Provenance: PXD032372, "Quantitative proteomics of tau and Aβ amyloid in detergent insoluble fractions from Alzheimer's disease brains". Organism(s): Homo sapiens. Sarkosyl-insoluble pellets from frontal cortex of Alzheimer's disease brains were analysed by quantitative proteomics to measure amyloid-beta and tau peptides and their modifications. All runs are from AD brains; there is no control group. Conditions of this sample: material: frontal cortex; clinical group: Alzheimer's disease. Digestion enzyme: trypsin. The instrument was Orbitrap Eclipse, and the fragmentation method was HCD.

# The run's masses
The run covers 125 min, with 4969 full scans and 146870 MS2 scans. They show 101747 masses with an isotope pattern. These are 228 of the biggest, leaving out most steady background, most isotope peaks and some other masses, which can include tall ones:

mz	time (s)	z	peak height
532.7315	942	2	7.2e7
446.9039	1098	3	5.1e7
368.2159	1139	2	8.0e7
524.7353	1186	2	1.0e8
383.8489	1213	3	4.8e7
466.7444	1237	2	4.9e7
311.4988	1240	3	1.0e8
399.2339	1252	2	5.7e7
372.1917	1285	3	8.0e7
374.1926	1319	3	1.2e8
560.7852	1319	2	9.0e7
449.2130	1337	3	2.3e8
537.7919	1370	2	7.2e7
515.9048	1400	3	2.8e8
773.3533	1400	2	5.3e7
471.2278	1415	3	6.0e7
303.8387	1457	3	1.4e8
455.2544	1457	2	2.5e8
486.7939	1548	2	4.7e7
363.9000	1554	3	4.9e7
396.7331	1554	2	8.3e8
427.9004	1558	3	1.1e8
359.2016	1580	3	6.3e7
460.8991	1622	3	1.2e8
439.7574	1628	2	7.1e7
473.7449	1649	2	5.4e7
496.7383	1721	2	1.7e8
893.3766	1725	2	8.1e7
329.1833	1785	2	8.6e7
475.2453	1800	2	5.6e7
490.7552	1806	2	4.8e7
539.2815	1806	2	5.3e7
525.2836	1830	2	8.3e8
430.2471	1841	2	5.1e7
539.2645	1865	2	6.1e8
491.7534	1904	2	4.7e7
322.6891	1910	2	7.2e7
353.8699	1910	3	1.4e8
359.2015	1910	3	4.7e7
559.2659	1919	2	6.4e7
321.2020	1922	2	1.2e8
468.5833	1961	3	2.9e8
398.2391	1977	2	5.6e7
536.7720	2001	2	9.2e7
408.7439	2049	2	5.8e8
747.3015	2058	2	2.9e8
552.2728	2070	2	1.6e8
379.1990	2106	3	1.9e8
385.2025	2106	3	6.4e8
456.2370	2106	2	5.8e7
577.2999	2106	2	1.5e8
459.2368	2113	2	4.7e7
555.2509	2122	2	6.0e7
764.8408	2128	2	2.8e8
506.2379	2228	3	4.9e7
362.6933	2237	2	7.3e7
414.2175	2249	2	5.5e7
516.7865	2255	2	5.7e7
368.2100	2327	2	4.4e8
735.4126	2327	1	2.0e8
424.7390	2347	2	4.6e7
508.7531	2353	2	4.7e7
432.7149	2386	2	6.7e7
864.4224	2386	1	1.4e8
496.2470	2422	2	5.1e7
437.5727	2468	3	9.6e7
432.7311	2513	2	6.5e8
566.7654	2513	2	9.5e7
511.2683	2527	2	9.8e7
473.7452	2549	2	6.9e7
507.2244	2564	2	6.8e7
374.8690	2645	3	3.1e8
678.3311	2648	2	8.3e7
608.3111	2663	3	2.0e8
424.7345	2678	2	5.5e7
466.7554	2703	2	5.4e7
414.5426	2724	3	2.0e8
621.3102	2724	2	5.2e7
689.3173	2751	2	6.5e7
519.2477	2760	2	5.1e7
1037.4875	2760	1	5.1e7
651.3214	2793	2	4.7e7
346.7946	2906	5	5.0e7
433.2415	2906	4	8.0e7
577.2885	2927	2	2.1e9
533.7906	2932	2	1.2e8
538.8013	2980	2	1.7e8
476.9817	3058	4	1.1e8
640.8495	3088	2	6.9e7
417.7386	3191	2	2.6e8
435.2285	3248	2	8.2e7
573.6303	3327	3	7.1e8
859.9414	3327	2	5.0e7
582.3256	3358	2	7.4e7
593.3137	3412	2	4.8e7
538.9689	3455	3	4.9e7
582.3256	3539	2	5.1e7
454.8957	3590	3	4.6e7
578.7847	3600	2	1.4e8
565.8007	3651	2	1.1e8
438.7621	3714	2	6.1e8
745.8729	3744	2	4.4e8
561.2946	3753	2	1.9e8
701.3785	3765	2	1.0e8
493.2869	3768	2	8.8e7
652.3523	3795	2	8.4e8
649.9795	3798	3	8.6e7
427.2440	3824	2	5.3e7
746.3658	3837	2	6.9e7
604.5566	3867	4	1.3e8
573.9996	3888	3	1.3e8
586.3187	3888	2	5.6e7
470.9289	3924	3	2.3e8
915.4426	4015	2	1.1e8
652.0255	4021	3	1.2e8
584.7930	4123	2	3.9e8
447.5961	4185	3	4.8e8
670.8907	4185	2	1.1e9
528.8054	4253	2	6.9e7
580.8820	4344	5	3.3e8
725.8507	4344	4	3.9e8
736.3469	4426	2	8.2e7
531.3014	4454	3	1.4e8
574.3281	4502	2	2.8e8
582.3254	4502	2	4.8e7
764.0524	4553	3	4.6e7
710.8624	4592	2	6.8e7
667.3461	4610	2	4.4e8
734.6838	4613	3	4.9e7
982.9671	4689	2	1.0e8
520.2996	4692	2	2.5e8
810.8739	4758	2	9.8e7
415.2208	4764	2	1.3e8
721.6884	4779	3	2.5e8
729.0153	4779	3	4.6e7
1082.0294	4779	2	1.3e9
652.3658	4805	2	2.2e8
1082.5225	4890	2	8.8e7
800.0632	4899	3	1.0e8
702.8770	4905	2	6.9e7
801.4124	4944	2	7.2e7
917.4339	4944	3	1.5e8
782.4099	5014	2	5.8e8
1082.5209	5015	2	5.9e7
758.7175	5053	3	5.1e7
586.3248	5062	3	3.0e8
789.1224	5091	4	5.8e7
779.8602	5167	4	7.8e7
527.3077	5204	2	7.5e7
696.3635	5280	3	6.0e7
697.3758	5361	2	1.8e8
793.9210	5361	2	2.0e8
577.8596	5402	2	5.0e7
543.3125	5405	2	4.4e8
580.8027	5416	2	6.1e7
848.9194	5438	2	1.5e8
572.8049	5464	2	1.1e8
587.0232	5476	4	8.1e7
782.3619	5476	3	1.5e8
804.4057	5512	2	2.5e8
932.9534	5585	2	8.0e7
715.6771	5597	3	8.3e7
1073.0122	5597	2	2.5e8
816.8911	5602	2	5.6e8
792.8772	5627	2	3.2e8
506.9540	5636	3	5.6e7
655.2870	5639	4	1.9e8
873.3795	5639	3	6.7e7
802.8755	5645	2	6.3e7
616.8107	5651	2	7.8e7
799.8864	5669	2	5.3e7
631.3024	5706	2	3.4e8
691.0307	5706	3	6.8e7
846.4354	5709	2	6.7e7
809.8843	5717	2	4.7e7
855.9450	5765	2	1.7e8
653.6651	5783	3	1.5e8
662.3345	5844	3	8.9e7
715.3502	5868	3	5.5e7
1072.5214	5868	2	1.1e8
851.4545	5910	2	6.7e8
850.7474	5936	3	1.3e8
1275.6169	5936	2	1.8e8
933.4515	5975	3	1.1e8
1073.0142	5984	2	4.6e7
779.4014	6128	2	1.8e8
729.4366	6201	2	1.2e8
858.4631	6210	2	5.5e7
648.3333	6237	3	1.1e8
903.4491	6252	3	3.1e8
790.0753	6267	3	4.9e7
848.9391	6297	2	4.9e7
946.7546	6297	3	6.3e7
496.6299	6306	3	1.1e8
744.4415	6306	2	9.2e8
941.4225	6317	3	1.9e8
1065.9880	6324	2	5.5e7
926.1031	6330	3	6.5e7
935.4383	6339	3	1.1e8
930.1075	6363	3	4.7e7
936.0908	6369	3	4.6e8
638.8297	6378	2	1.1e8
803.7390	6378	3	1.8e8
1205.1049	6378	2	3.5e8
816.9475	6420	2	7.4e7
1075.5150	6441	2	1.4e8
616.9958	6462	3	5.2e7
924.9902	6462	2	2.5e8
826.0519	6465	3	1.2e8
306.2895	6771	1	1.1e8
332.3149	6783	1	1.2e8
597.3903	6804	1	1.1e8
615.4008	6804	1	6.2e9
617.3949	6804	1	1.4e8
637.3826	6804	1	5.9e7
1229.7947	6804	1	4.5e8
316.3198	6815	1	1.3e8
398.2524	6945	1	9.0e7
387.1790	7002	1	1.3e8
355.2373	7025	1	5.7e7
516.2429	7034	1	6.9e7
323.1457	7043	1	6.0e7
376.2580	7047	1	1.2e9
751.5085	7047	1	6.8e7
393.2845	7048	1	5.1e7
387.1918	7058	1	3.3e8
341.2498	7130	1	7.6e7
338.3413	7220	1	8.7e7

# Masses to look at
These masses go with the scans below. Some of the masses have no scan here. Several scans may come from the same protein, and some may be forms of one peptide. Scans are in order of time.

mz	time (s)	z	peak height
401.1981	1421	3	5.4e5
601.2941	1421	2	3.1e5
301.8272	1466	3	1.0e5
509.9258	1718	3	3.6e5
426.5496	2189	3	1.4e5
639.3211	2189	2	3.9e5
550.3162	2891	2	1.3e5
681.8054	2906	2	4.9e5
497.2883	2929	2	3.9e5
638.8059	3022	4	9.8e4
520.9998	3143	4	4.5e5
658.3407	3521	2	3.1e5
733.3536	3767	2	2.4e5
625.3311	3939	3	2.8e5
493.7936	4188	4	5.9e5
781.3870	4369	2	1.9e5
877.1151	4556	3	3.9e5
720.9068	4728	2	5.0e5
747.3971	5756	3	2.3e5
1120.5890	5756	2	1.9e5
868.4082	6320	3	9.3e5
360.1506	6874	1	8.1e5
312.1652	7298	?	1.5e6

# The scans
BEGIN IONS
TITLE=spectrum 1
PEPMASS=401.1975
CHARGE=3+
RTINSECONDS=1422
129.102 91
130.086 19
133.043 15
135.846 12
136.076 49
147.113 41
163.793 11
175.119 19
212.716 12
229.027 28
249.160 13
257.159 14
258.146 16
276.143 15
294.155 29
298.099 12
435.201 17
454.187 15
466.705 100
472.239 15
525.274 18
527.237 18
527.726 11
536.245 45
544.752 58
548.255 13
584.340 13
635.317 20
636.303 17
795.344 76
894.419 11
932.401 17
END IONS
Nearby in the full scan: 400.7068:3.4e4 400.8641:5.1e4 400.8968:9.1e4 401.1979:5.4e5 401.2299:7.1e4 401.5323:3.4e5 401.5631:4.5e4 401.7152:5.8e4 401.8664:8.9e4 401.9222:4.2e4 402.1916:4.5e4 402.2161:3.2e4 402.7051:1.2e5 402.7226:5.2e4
Peak annotations:
129.102 y1-H2O
130.086 y1-NH3
133.043 imm. C(cam)
147.113 y1
257.159 y2-H2O
258.146 y2-NH3
294.155 int(GVH)
435.201 y3
454.187 int(GVHC[Carbamidomethyl])
466.705 y7(2+)
536.245 y4
544.752 y9(2+)
635.317 y5
795.344 y6
932.401 y7
Suggested sequence: LGVHC[Carbamidomethyl]VTC[Carbamidomethyl]QK
Confidence: confident, 99%
Alternatives: none in contention

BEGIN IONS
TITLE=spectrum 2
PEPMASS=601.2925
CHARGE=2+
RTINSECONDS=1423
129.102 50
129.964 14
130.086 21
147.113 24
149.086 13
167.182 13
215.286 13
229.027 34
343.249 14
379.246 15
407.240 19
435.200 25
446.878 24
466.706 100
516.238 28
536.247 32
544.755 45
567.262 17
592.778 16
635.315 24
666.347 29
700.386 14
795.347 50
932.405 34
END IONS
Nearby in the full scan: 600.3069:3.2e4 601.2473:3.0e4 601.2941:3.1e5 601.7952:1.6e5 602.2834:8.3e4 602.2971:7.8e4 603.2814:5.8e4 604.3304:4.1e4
Same neutral mass as scan 1, in a different charge state and at about the same time. Recurring here: that scan's y1, y3, y4, y5, y6, y7, y7(2+) and y9(2+).
Peak annotations:
129.102 y1-H2O
130.086 y1-NH3
147.113 y1
379.246 a4
407.240 b4
435.200 y3
466.706 y7(2+)
516.238 y8(2+)
536.247 y4
544.755 y9(2+)
567.262 b5
592.778 parent-NH3(2+)
635.315 y5
666.347 b6
795.347 y6
932.405 y7
Suggested sequence: LGVHC[Carbamidomethyl]VTC[Carbamidomethyl]QK
Confidence: confident, 99%
Alternatives: none in contention

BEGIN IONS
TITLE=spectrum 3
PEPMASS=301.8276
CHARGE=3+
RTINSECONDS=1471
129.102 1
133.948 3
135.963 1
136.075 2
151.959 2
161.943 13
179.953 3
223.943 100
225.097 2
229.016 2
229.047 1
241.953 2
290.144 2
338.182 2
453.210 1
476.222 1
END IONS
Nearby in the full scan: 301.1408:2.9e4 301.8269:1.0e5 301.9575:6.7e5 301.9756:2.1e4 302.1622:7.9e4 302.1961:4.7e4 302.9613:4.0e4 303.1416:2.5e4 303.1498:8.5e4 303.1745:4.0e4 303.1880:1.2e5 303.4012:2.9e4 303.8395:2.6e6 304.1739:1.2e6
Peak annotations:
136.075 imm. Y
225.097 b2
290.144 y2
338.182 b3
453.210 y3
Suggested sequence: SHILYDR
Confidence: probable, 90%
Alternatives: none in contention

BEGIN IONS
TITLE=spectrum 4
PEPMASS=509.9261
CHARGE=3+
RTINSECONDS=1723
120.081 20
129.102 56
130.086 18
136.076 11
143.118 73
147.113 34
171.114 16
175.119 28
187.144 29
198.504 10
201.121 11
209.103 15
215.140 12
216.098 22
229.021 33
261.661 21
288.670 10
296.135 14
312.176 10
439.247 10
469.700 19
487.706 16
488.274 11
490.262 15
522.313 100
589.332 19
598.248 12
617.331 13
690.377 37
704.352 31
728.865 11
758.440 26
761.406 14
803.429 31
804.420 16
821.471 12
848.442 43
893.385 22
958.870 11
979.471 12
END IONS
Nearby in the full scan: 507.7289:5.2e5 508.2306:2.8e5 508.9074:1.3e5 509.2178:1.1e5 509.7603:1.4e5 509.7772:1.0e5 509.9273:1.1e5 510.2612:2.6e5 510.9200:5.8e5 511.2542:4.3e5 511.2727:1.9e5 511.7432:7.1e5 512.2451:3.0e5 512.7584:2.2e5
Peak annotations:
175.119 y1
209.103 b2
261.661 y4(2+)
296.135 b3
312.176 y2
522.313 y4
598.248 int(PQGEGE)
728.865 y13(2+)
821.471 y7
893.385 b9
Suggested sequence: AHSPQGEGEIPLHR
Confidence: confident, 99%
Alternatives: none in contention
Probable second peptide in the scan: GLSATVTGGQK, charge 2, m/z 509.78; its peaks: y1 147.113, b2 171.114, y5 490.262, y6 589.332, y7 690.377, y9 848.442

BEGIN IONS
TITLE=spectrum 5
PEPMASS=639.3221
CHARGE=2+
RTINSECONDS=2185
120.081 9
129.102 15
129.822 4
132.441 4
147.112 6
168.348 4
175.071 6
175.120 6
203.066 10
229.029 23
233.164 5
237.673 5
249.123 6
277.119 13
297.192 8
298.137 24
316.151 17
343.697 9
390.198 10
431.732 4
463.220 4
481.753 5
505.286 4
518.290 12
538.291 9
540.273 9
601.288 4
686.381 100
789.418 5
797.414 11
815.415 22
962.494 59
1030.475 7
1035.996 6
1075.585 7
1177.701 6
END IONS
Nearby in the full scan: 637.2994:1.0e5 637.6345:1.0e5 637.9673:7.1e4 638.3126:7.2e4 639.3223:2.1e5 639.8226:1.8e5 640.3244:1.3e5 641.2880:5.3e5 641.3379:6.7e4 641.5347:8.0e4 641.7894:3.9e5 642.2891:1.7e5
Peak annotations:
120.081 imm. F
129.102 y1-H2O
147.112 y1
175.071 a2
203.066 b2
249.123 int(FE-CO)
277.119 int(FE)
297.192 int(PAK)
298.137 b3-H2O
316.151 b3
343.697 y7(2+)
390.198 y4
463.220 b4
481.753 y9(2+)
518.290 y5
538.291 y10(2+)
540.273 int(PAKGGE)
686.381 y7
797.414 y8-H2O
815.415 y8
962.494 y9
1075.585 y10
Suggested sequence: DSIFEPAKGGEK
Confidence: confident, 99%
Alternatives: none in contention

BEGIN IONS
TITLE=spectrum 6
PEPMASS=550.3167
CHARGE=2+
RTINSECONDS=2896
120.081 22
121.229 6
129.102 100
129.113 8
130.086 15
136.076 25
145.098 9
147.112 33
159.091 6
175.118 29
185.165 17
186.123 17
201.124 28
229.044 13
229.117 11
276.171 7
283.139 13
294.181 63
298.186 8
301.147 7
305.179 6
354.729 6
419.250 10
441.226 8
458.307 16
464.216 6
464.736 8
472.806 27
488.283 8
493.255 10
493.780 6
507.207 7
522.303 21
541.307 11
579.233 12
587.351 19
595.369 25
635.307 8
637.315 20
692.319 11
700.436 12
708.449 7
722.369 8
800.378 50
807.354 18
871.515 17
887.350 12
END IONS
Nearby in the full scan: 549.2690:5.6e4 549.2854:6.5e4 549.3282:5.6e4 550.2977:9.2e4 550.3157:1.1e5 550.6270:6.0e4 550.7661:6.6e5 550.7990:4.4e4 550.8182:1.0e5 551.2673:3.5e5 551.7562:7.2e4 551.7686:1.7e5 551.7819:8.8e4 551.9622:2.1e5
Peak annotations:
129.113 imm. R
136.076 imm. Y
175.118 y1
201.124 a2
229.117 b2
298.186 y5(2+)
354.729 y6(2+)
458.307 y4
541.307 parent-H2O(2+)
595.369 y5
708.449 y6
871.515 y7
Suggested sequence: EVYLHAIVR
Confidence: probable, 85%
Alternatives: none in contention

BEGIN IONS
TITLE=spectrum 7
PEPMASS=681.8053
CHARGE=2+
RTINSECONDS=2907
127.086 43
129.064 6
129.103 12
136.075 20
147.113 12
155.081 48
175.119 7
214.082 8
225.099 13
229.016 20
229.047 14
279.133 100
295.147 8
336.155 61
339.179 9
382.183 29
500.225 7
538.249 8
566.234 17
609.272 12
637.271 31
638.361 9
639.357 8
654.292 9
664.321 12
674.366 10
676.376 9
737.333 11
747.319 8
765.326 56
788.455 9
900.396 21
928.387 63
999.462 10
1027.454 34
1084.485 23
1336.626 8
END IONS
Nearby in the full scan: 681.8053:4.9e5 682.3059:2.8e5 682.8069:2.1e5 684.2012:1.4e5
Peak annotations:
127.086 int(GP-CO)
129.064 int(GA)
136.075 imm. Y
155.081 int(GP)
279.133 y2
336.155 y3
500.225 int(HAQY)
566.234 b6
609.272 a7
637.271 b7
737.333 a8
747.319 b8-H2O
765.326 b8
900.396 a9
928.387 b9
999.462 a10
1027.454 b10
1084.485 b11
Suggested sequence: DGGAQHAQYVGPY
Confidence: confident, 99%
Alternatives: none in contention

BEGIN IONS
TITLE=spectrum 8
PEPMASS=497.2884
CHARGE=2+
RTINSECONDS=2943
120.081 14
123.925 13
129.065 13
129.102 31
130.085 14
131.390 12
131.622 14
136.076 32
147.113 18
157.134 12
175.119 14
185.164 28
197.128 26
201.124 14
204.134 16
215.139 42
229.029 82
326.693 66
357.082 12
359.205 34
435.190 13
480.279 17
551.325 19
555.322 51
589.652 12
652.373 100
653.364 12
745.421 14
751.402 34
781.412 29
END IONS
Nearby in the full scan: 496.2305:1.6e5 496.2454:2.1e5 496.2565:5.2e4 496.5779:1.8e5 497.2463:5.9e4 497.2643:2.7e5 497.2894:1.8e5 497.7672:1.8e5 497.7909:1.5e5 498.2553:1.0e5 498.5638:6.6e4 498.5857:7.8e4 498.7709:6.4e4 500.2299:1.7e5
Peak annotations:
175.119 y1
185.164 a2
326.693 y6(2+)
359.205 y3
555.322 y5
652.373 y6
781.412 y7
Suggested sequence: VLEPPVPSR
Confidence: probable, 85%
Alternatives: none in contention

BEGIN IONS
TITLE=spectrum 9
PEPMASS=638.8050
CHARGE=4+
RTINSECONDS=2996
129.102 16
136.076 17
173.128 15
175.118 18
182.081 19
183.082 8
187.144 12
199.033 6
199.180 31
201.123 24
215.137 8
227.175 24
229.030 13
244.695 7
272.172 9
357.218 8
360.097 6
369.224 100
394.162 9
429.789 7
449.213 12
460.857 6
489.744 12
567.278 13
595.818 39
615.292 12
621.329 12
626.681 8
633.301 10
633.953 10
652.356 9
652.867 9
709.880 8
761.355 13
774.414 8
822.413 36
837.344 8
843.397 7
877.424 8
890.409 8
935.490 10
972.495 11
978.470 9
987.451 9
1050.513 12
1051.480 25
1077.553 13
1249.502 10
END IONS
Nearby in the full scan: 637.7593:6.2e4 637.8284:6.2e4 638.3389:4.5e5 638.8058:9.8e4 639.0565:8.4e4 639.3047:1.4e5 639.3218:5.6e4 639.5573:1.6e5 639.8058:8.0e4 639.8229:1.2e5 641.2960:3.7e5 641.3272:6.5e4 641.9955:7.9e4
Peak annotations:
136.076 imm. Y
175.118 y1
272.172 y2
369.224 y3
449.213 b3
595.818 y10(2+)
615.292 b5-H2O
633.301 b5
652.356 y11(2+)
709.880 y12(2+)
761.355 b6
822.413 y7-H2O
890.409 b7
1249.502 b10
Suggested sequence: ERYPSQEDEDLPPRNEIDPPR
Confidence: confident, 99%
Alternatives: none in contention

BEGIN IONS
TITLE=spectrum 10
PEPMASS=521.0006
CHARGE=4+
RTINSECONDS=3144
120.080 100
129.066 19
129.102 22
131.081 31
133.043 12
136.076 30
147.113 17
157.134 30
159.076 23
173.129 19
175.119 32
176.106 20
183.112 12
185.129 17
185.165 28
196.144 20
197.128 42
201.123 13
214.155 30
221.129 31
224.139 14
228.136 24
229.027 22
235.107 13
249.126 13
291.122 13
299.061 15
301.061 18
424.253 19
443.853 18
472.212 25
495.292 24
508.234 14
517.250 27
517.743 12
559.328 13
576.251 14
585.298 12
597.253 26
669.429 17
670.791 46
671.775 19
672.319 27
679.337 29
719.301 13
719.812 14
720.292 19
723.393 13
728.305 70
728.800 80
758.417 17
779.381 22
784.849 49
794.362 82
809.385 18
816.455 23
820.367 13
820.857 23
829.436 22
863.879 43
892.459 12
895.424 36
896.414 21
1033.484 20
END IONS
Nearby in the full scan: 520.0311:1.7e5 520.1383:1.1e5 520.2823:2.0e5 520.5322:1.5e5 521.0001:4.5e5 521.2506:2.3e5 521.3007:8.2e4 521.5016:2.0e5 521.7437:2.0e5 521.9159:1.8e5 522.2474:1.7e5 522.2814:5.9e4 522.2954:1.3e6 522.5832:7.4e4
Peak annotations:
120.080 imm. F
131.081 int(SA-CO)
133.043 imm. C(cam)
157.134 int(AL-CO)
159.076 int(SA)
173.129 int(IS-CO)
175.119 y1
183.112 int(IS-H2O)
185.129 int(AL)
201.123 int(IS)
214.155 a2
224.139 b2-H2O
424.253 b4-H2O
472.212 y3
495.292 b5-H2O
508.234 y8-H2O(2+)
517.250 y8(2+)
576.251 y14(3+)
585.298 y4
597.253 y9(2+)
670.791 y10(2+)
672.319 y5
719.301 y11-H2O(2+)
723.393 b7-H2O
728.305 y11(2+)
728.800 y11(2+)+i
784.849 y12(2+)
809.385 y6
820.367 y13(2+)
863.879 y14(2+)
896.414 y7
1033.484 y8
Suggested sequence: QIISALDFC[Carbamidomethyl]HSHSIC[Carbamidomethyl]HR
Confidence: confident, 99%
Alternatives: none in contention

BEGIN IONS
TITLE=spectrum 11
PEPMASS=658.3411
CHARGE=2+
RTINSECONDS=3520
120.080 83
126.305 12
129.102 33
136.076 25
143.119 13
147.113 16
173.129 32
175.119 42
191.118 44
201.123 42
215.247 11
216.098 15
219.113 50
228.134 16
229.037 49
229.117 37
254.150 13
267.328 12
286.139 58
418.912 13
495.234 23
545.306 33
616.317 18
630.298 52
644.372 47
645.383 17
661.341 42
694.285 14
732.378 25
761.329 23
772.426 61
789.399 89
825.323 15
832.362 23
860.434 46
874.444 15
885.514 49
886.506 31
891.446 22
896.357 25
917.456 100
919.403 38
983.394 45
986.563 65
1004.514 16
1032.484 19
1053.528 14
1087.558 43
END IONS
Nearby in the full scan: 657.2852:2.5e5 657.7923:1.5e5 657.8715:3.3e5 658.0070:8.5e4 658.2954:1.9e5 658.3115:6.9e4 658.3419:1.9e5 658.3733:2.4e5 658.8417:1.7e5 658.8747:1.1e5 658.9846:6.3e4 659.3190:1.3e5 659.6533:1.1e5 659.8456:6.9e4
Peak annotations:
120.080 imm. F
201.123 a2
228.134 int(GLG)
229.117 b2
286.139 b3
661.341 y7
732.378 y8
789.399 y9
860.434 y10
917.456 y11
1087.558 y13
Suggested sequence: VEGLGAGAGGAGRPF
Confidence: confident, 99%
Alternatives: none in contention

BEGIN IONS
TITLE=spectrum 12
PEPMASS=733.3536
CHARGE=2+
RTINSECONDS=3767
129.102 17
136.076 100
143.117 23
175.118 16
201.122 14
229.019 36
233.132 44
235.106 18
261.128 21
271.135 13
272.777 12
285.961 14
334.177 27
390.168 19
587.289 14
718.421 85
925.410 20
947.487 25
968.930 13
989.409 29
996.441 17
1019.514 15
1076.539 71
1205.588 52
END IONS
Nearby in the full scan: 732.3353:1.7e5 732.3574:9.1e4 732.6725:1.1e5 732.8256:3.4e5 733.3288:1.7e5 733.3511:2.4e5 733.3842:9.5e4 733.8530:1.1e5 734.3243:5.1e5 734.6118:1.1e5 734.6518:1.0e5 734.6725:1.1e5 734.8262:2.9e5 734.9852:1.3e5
Peak annotations:
136.076 imm. Y
175.118 y1
233.132 a2
261.128 b2
334.177 int(YVA)
390.168 b3
718.421 y6
1019.514 y9
1076.539 y10
1205.588 y11
Suggested sequence: M[Oxidation]LEGGEDPLYVAR
Confidence: probable, 90%
Alternatives: none in contention

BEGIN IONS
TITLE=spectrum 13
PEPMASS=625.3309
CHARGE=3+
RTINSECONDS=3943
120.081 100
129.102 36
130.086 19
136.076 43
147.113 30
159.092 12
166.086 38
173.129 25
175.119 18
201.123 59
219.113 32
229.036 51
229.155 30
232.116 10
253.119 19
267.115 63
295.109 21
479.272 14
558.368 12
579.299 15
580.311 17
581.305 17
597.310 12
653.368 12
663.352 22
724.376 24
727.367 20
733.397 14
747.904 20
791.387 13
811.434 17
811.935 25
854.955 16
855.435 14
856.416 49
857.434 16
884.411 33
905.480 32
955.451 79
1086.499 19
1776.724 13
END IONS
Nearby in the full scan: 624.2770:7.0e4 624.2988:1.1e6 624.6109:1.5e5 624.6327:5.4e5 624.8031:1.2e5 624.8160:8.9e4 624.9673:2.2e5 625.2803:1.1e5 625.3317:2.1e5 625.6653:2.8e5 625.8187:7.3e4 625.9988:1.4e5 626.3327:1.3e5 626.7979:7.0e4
Peak annotations:
120.081 imm. F
166.086 y1
253.119 y2
663.352 b12(2+)
724.376 y13(2+)
727.367 b7
811.434 b15(2+)
811.935 b15(2+)+i
854.955 b16(2+)
856.416 b8
905.480 y8
Suggested sequence: KGQLNADEISLRPAQSF
Confidence: probable, 90%
Alternatives: none in contention

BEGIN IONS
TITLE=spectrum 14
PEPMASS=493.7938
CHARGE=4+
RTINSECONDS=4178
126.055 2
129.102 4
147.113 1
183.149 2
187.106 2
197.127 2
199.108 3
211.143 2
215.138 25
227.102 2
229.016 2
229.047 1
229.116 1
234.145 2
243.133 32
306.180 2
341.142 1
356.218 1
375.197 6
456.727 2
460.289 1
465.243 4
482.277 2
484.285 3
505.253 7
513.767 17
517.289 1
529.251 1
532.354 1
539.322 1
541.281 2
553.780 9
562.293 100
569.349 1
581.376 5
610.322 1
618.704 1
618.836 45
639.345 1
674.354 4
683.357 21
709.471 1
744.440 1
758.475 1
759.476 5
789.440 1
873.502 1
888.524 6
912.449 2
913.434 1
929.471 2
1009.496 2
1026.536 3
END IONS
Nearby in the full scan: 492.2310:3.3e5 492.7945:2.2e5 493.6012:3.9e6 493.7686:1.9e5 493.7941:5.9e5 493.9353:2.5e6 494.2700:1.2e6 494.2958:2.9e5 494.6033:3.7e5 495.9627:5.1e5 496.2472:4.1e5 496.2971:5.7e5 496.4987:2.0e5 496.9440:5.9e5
Peak annotations:
460.289 y8-H2O(2+)
569.349 y10(2+)
581.376 y5
639.345 b6
709.471 y6
758.475 y14-H2O(2+)
Suggested sequence: TSLHSIPVTVEVKPVLPR
Confidence: possible, 60%
Alternatives: none in contention

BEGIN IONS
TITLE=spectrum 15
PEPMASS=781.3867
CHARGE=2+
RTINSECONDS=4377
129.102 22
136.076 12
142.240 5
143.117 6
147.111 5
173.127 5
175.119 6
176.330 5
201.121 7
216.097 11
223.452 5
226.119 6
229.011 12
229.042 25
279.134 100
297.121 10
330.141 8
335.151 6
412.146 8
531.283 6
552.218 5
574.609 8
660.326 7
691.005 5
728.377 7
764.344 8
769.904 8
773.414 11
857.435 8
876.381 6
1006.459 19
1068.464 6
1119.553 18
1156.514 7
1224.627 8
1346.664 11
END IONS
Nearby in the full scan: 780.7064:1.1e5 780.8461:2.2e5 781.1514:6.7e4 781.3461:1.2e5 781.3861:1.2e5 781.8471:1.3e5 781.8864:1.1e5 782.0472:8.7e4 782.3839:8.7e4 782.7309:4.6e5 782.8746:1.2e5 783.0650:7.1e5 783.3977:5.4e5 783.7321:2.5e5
Peak annotations:
175.119 y1
216.097 b2
330.141 b3
335.151 y2
764.344 y6
1006.459 y8
1119.553 y9
1346.664 y11
Suggested sequence: SQNIIEINISDC[Carbamidomethyl]R
Confidence: confident, 99%
Alternatives: none in contention

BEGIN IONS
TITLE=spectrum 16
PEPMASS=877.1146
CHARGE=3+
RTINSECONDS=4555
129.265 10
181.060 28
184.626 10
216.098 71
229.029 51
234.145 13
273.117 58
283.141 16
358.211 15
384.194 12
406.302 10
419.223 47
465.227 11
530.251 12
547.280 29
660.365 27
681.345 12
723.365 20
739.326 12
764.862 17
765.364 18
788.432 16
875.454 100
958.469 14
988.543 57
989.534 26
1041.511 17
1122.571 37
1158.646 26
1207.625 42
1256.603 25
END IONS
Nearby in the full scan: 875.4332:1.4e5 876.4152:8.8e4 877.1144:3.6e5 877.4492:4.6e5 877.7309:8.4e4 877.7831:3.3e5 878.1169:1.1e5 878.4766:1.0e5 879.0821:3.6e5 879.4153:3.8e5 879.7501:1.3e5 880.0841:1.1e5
Peak annotations:
216.098 b2
234.145 y2
273.117 b3
419.223 y4
530.251 y5-NH3
547.280 y5
660.365 y6
764.862 b14(2+)
765.364 b14(2+)+i
788.432 y7
875.454 y8
958.469 y17(2+)
988.543 y9
1122.571 y20(2+)
1158.646 y11
1207.625 y22(2+)
1256.603 b11
Suggested sequence: SQGLSQLYHNQSQGLLSQLQGQSK
Confidence: confident, 99%
Alternatives: none in contention

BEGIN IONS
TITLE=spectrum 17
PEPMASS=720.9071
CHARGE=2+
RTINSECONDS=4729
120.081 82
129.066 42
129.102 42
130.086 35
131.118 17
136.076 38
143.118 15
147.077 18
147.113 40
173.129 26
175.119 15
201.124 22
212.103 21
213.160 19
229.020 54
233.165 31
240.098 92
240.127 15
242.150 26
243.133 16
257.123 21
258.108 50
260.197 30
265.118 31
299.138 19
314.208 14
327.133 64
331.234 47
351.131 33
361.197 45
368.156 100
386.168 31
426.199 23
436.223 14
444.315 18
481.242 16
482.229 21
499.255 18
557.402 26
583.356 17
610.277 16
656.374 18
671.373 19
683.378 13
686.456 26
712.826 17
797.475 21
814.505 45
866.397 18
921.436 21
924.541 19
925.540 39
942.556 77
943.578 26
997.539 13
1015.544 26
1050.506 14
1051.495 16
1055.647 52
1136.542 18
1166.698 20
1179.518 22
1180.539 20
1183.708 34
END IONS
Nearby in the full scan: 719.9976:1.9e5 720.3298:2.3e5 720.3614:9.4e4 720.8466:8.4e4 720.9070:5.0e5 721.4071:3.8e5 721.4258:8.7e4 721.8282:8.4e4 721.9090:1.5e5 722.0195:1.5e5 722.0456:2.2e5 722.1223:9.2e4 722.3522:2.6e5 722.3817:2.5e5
Peak annotations:
129.102 y1-H2O
130.086 y1-NH3
147.113 y1
240.098 b2-H2O
242.150 int(QL)
243.133 int(EL)
257.123 int(QQ)
258.108 b2
260.197 y2
314.208 y3-NH3
331.234 y3
368.156 b3-H2O
386.168 b3
444.315 y4
481.242 b4-H2O
482.229 b4-NH3
499.255 b4
557.402 y5
583.356 y10-H2O(2+)
610.277 b5-NH3
797.475 y7-NH3
814.505 y7
866.397 b7-H2O
924.541 y8-H2O
925.540 y8-NH3
942.556 y8
1055.647 y9
1183.708 y10
Suggested sequence: EQQLQQELLALK
Confidence: confident, 99%
Alternatives: none in contention

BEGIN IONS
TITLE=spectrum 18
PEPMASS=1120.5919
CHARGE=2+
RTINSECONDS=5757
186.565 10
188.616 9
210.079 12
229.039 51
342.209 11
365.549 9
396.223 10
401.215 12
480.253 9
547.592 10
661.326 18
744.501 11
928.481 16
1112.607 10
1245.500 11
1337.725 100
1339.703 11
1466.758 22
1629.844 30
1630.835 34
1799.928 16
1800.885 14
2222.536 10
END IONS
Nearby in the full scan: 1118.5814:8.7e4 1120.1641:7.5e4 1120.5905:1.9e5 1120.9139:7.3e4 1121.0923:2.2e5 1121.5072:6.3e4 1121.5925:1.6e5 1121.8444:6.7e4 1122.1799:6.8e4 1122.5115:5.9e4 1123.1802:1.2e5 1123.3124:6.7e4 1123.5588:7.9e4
Peak annotations:
401.215 y3
480.253 b7-H2O
661.326 y5
928.481 y8
1112.607 y10
1337.725 y13
1466.758 b17
1629.844 y15
1630.835 y15+i
1799.928 y17
Suggested sequence: LGAGAAGLYEPGAALGPLPYPER
Confidence: probable, 90%
Alternatives: none in contention

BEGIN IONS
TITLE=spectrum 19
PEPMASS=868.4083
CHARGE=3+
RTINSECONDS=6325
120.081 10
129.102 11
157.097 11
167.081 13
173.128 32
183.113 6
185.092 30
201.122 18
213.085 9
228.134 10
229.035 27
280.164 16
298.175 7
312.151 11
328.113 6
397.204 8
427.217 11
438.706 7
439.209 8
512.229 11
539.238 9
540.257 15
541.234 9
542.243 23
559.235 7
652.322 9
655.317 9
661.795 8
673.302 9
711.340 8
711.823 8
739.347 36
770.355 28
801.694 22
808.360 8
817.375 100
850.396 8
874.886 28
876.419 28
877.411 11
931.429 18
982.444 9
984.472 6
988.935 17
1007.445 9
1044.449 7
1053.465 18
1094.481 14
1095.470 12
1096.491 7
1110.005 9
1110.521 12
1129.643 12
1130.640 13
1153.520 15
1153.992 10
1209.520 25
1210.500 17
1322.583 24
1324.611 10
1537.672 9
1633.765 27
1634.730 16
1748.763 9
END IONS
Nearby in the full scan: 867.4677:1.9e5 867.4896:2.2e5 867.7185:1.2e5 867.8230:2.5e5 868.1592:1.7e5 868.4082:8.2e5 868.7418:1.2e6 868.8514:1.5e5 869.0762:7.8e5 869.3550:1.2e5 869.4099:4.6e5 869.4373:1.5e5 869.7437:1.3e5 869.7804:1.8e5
Peak annotations:
120.081 imm. F
157.097 int(PS-CO)
167.081 int(PS-H2O)
173.128 a2
183.113 b2-H2O
185.092 int(PS)
201.122 b2
213.085 int(DP)
280.164 b3-H2O
298.175 b3
328.113 int(DPD)
427.217 int(PSLE)
438.706 y7(2+)
539.238 y4
542.243 int(PSLED)
652.322 y5
661.795 y11(2+)
711.340 y12(2+)
739.347 y6
808.360 y14-H2O(2+)
817.375 y14(2+)
874.886 y15(2+)
876.419 y7
931.429 y16(2+)
988.935 y17(2+)
1007.445 y8
1044.449 y18-H2O(2+)
1053.465 y18(2+)
1094.481 y9
1110.005 y19(2+)
1153.520 y20(2+)
1209.520 y10
1322.583 y11
1633.765 y14
1748.763 y15
Suggested sequence: SLPSLEDIDPDVLDSMHSLGC[Carbamidomethyl]FR
Confidence: confident, 99%
Alternatives: none in contention

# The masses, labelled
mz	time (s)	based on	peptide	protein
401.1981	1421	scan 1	LGVHC[Carbamidomethyl]VTC[Carbamidomethyl]QK	BRSK2
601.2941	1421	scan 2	LGVHC[Carbamidomethyl]VTC[Carbamidomethyl]QK	BRSK2
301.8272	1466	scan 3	SHILYDR	WRNIP1
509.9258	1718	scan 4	AHSPQGEGEIPLHR	SHANK3
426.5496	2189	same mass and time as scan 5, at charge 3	DSIFEPAKGGEK	ADAR
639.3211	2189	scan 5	DSIFEPAKGGEK	ADAR
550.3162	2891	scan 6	EVYLHAIVR	VARS1
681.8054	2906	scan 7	DGGAQHAQYVGPY	BRSK2
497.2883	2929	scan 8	VLEPPVPSR	MAP4K4
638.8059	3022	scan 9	ERYPSQEDEDLPPRNEIDPPR	BRSK2
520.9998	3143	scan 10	QIISALDFC[Carbamidomethyl]HSHSIC[Carbamidomethyl]HR	BRSK2
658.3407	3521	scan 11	VEGLGAGAGGAGRPF	SHANK3
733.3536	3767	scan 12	M[Oxidation]LEGGEDPLYVAR	WRNIP1
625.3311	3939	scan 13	KGQLNADEISLRPAQSF	EIF4G2
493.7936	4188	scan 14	TSLHSIPVTVEVKPVLPR (uncertain)	HDAC5, if the peptide is right
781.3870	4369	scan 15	SQNIIEINISDC[Carbamidomethyl]R	FBXL17
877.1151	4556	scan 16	SQGLSQLYHNQSQGLLSQLQGQSK	EIF4G2
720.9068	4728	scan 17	EQQLQQELLALK	HDAC5 (or a close relative)
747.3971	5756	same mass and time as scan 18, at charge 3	LGAGAAGLYEPGAALGPLPYPER	SHANK3
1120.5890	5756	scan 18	LGAGAAGLYEPGAALGPLPYPER	SHANK3
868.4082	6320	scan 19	SLPSLEDIDPDVLDSMHSLGC[Carbamidomethyl]FR	BRSK2
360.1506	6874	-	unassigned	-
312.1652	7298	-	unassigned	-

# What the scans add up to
- Scans 1, 2, 7, 9, 10 and 19: 5 peptides of Serine/threonine-protein kinase BRSK2 (BRSK2, Q8IWQ3). These scans cover residues 7-19, 35-44, 124-140, 291-313 and 342-362 of its 736 residues.
- Scans 3 and 12: 2 peptides of ATPase WRNIP1 (WRNIP1, Q96S55). These scans cover residues 488-494 and 525-537 of its 665 residues.
- Scans 4, 11 and 18: 3 peptides of SH3 and multiple ankyrin repeat domains protein 3 (SHANK3, Q9BYB0). These scans cover residues 556-569, 938-960 and 1662-1676 of its 1806 residues.
- Scans 13 and 16: 2 peptides of Eukaryotic translation initiation factor 4 gamma 2 (EIF4G2, P78344). These scans cover residues 432-455 and 464-480 of its 907 residues.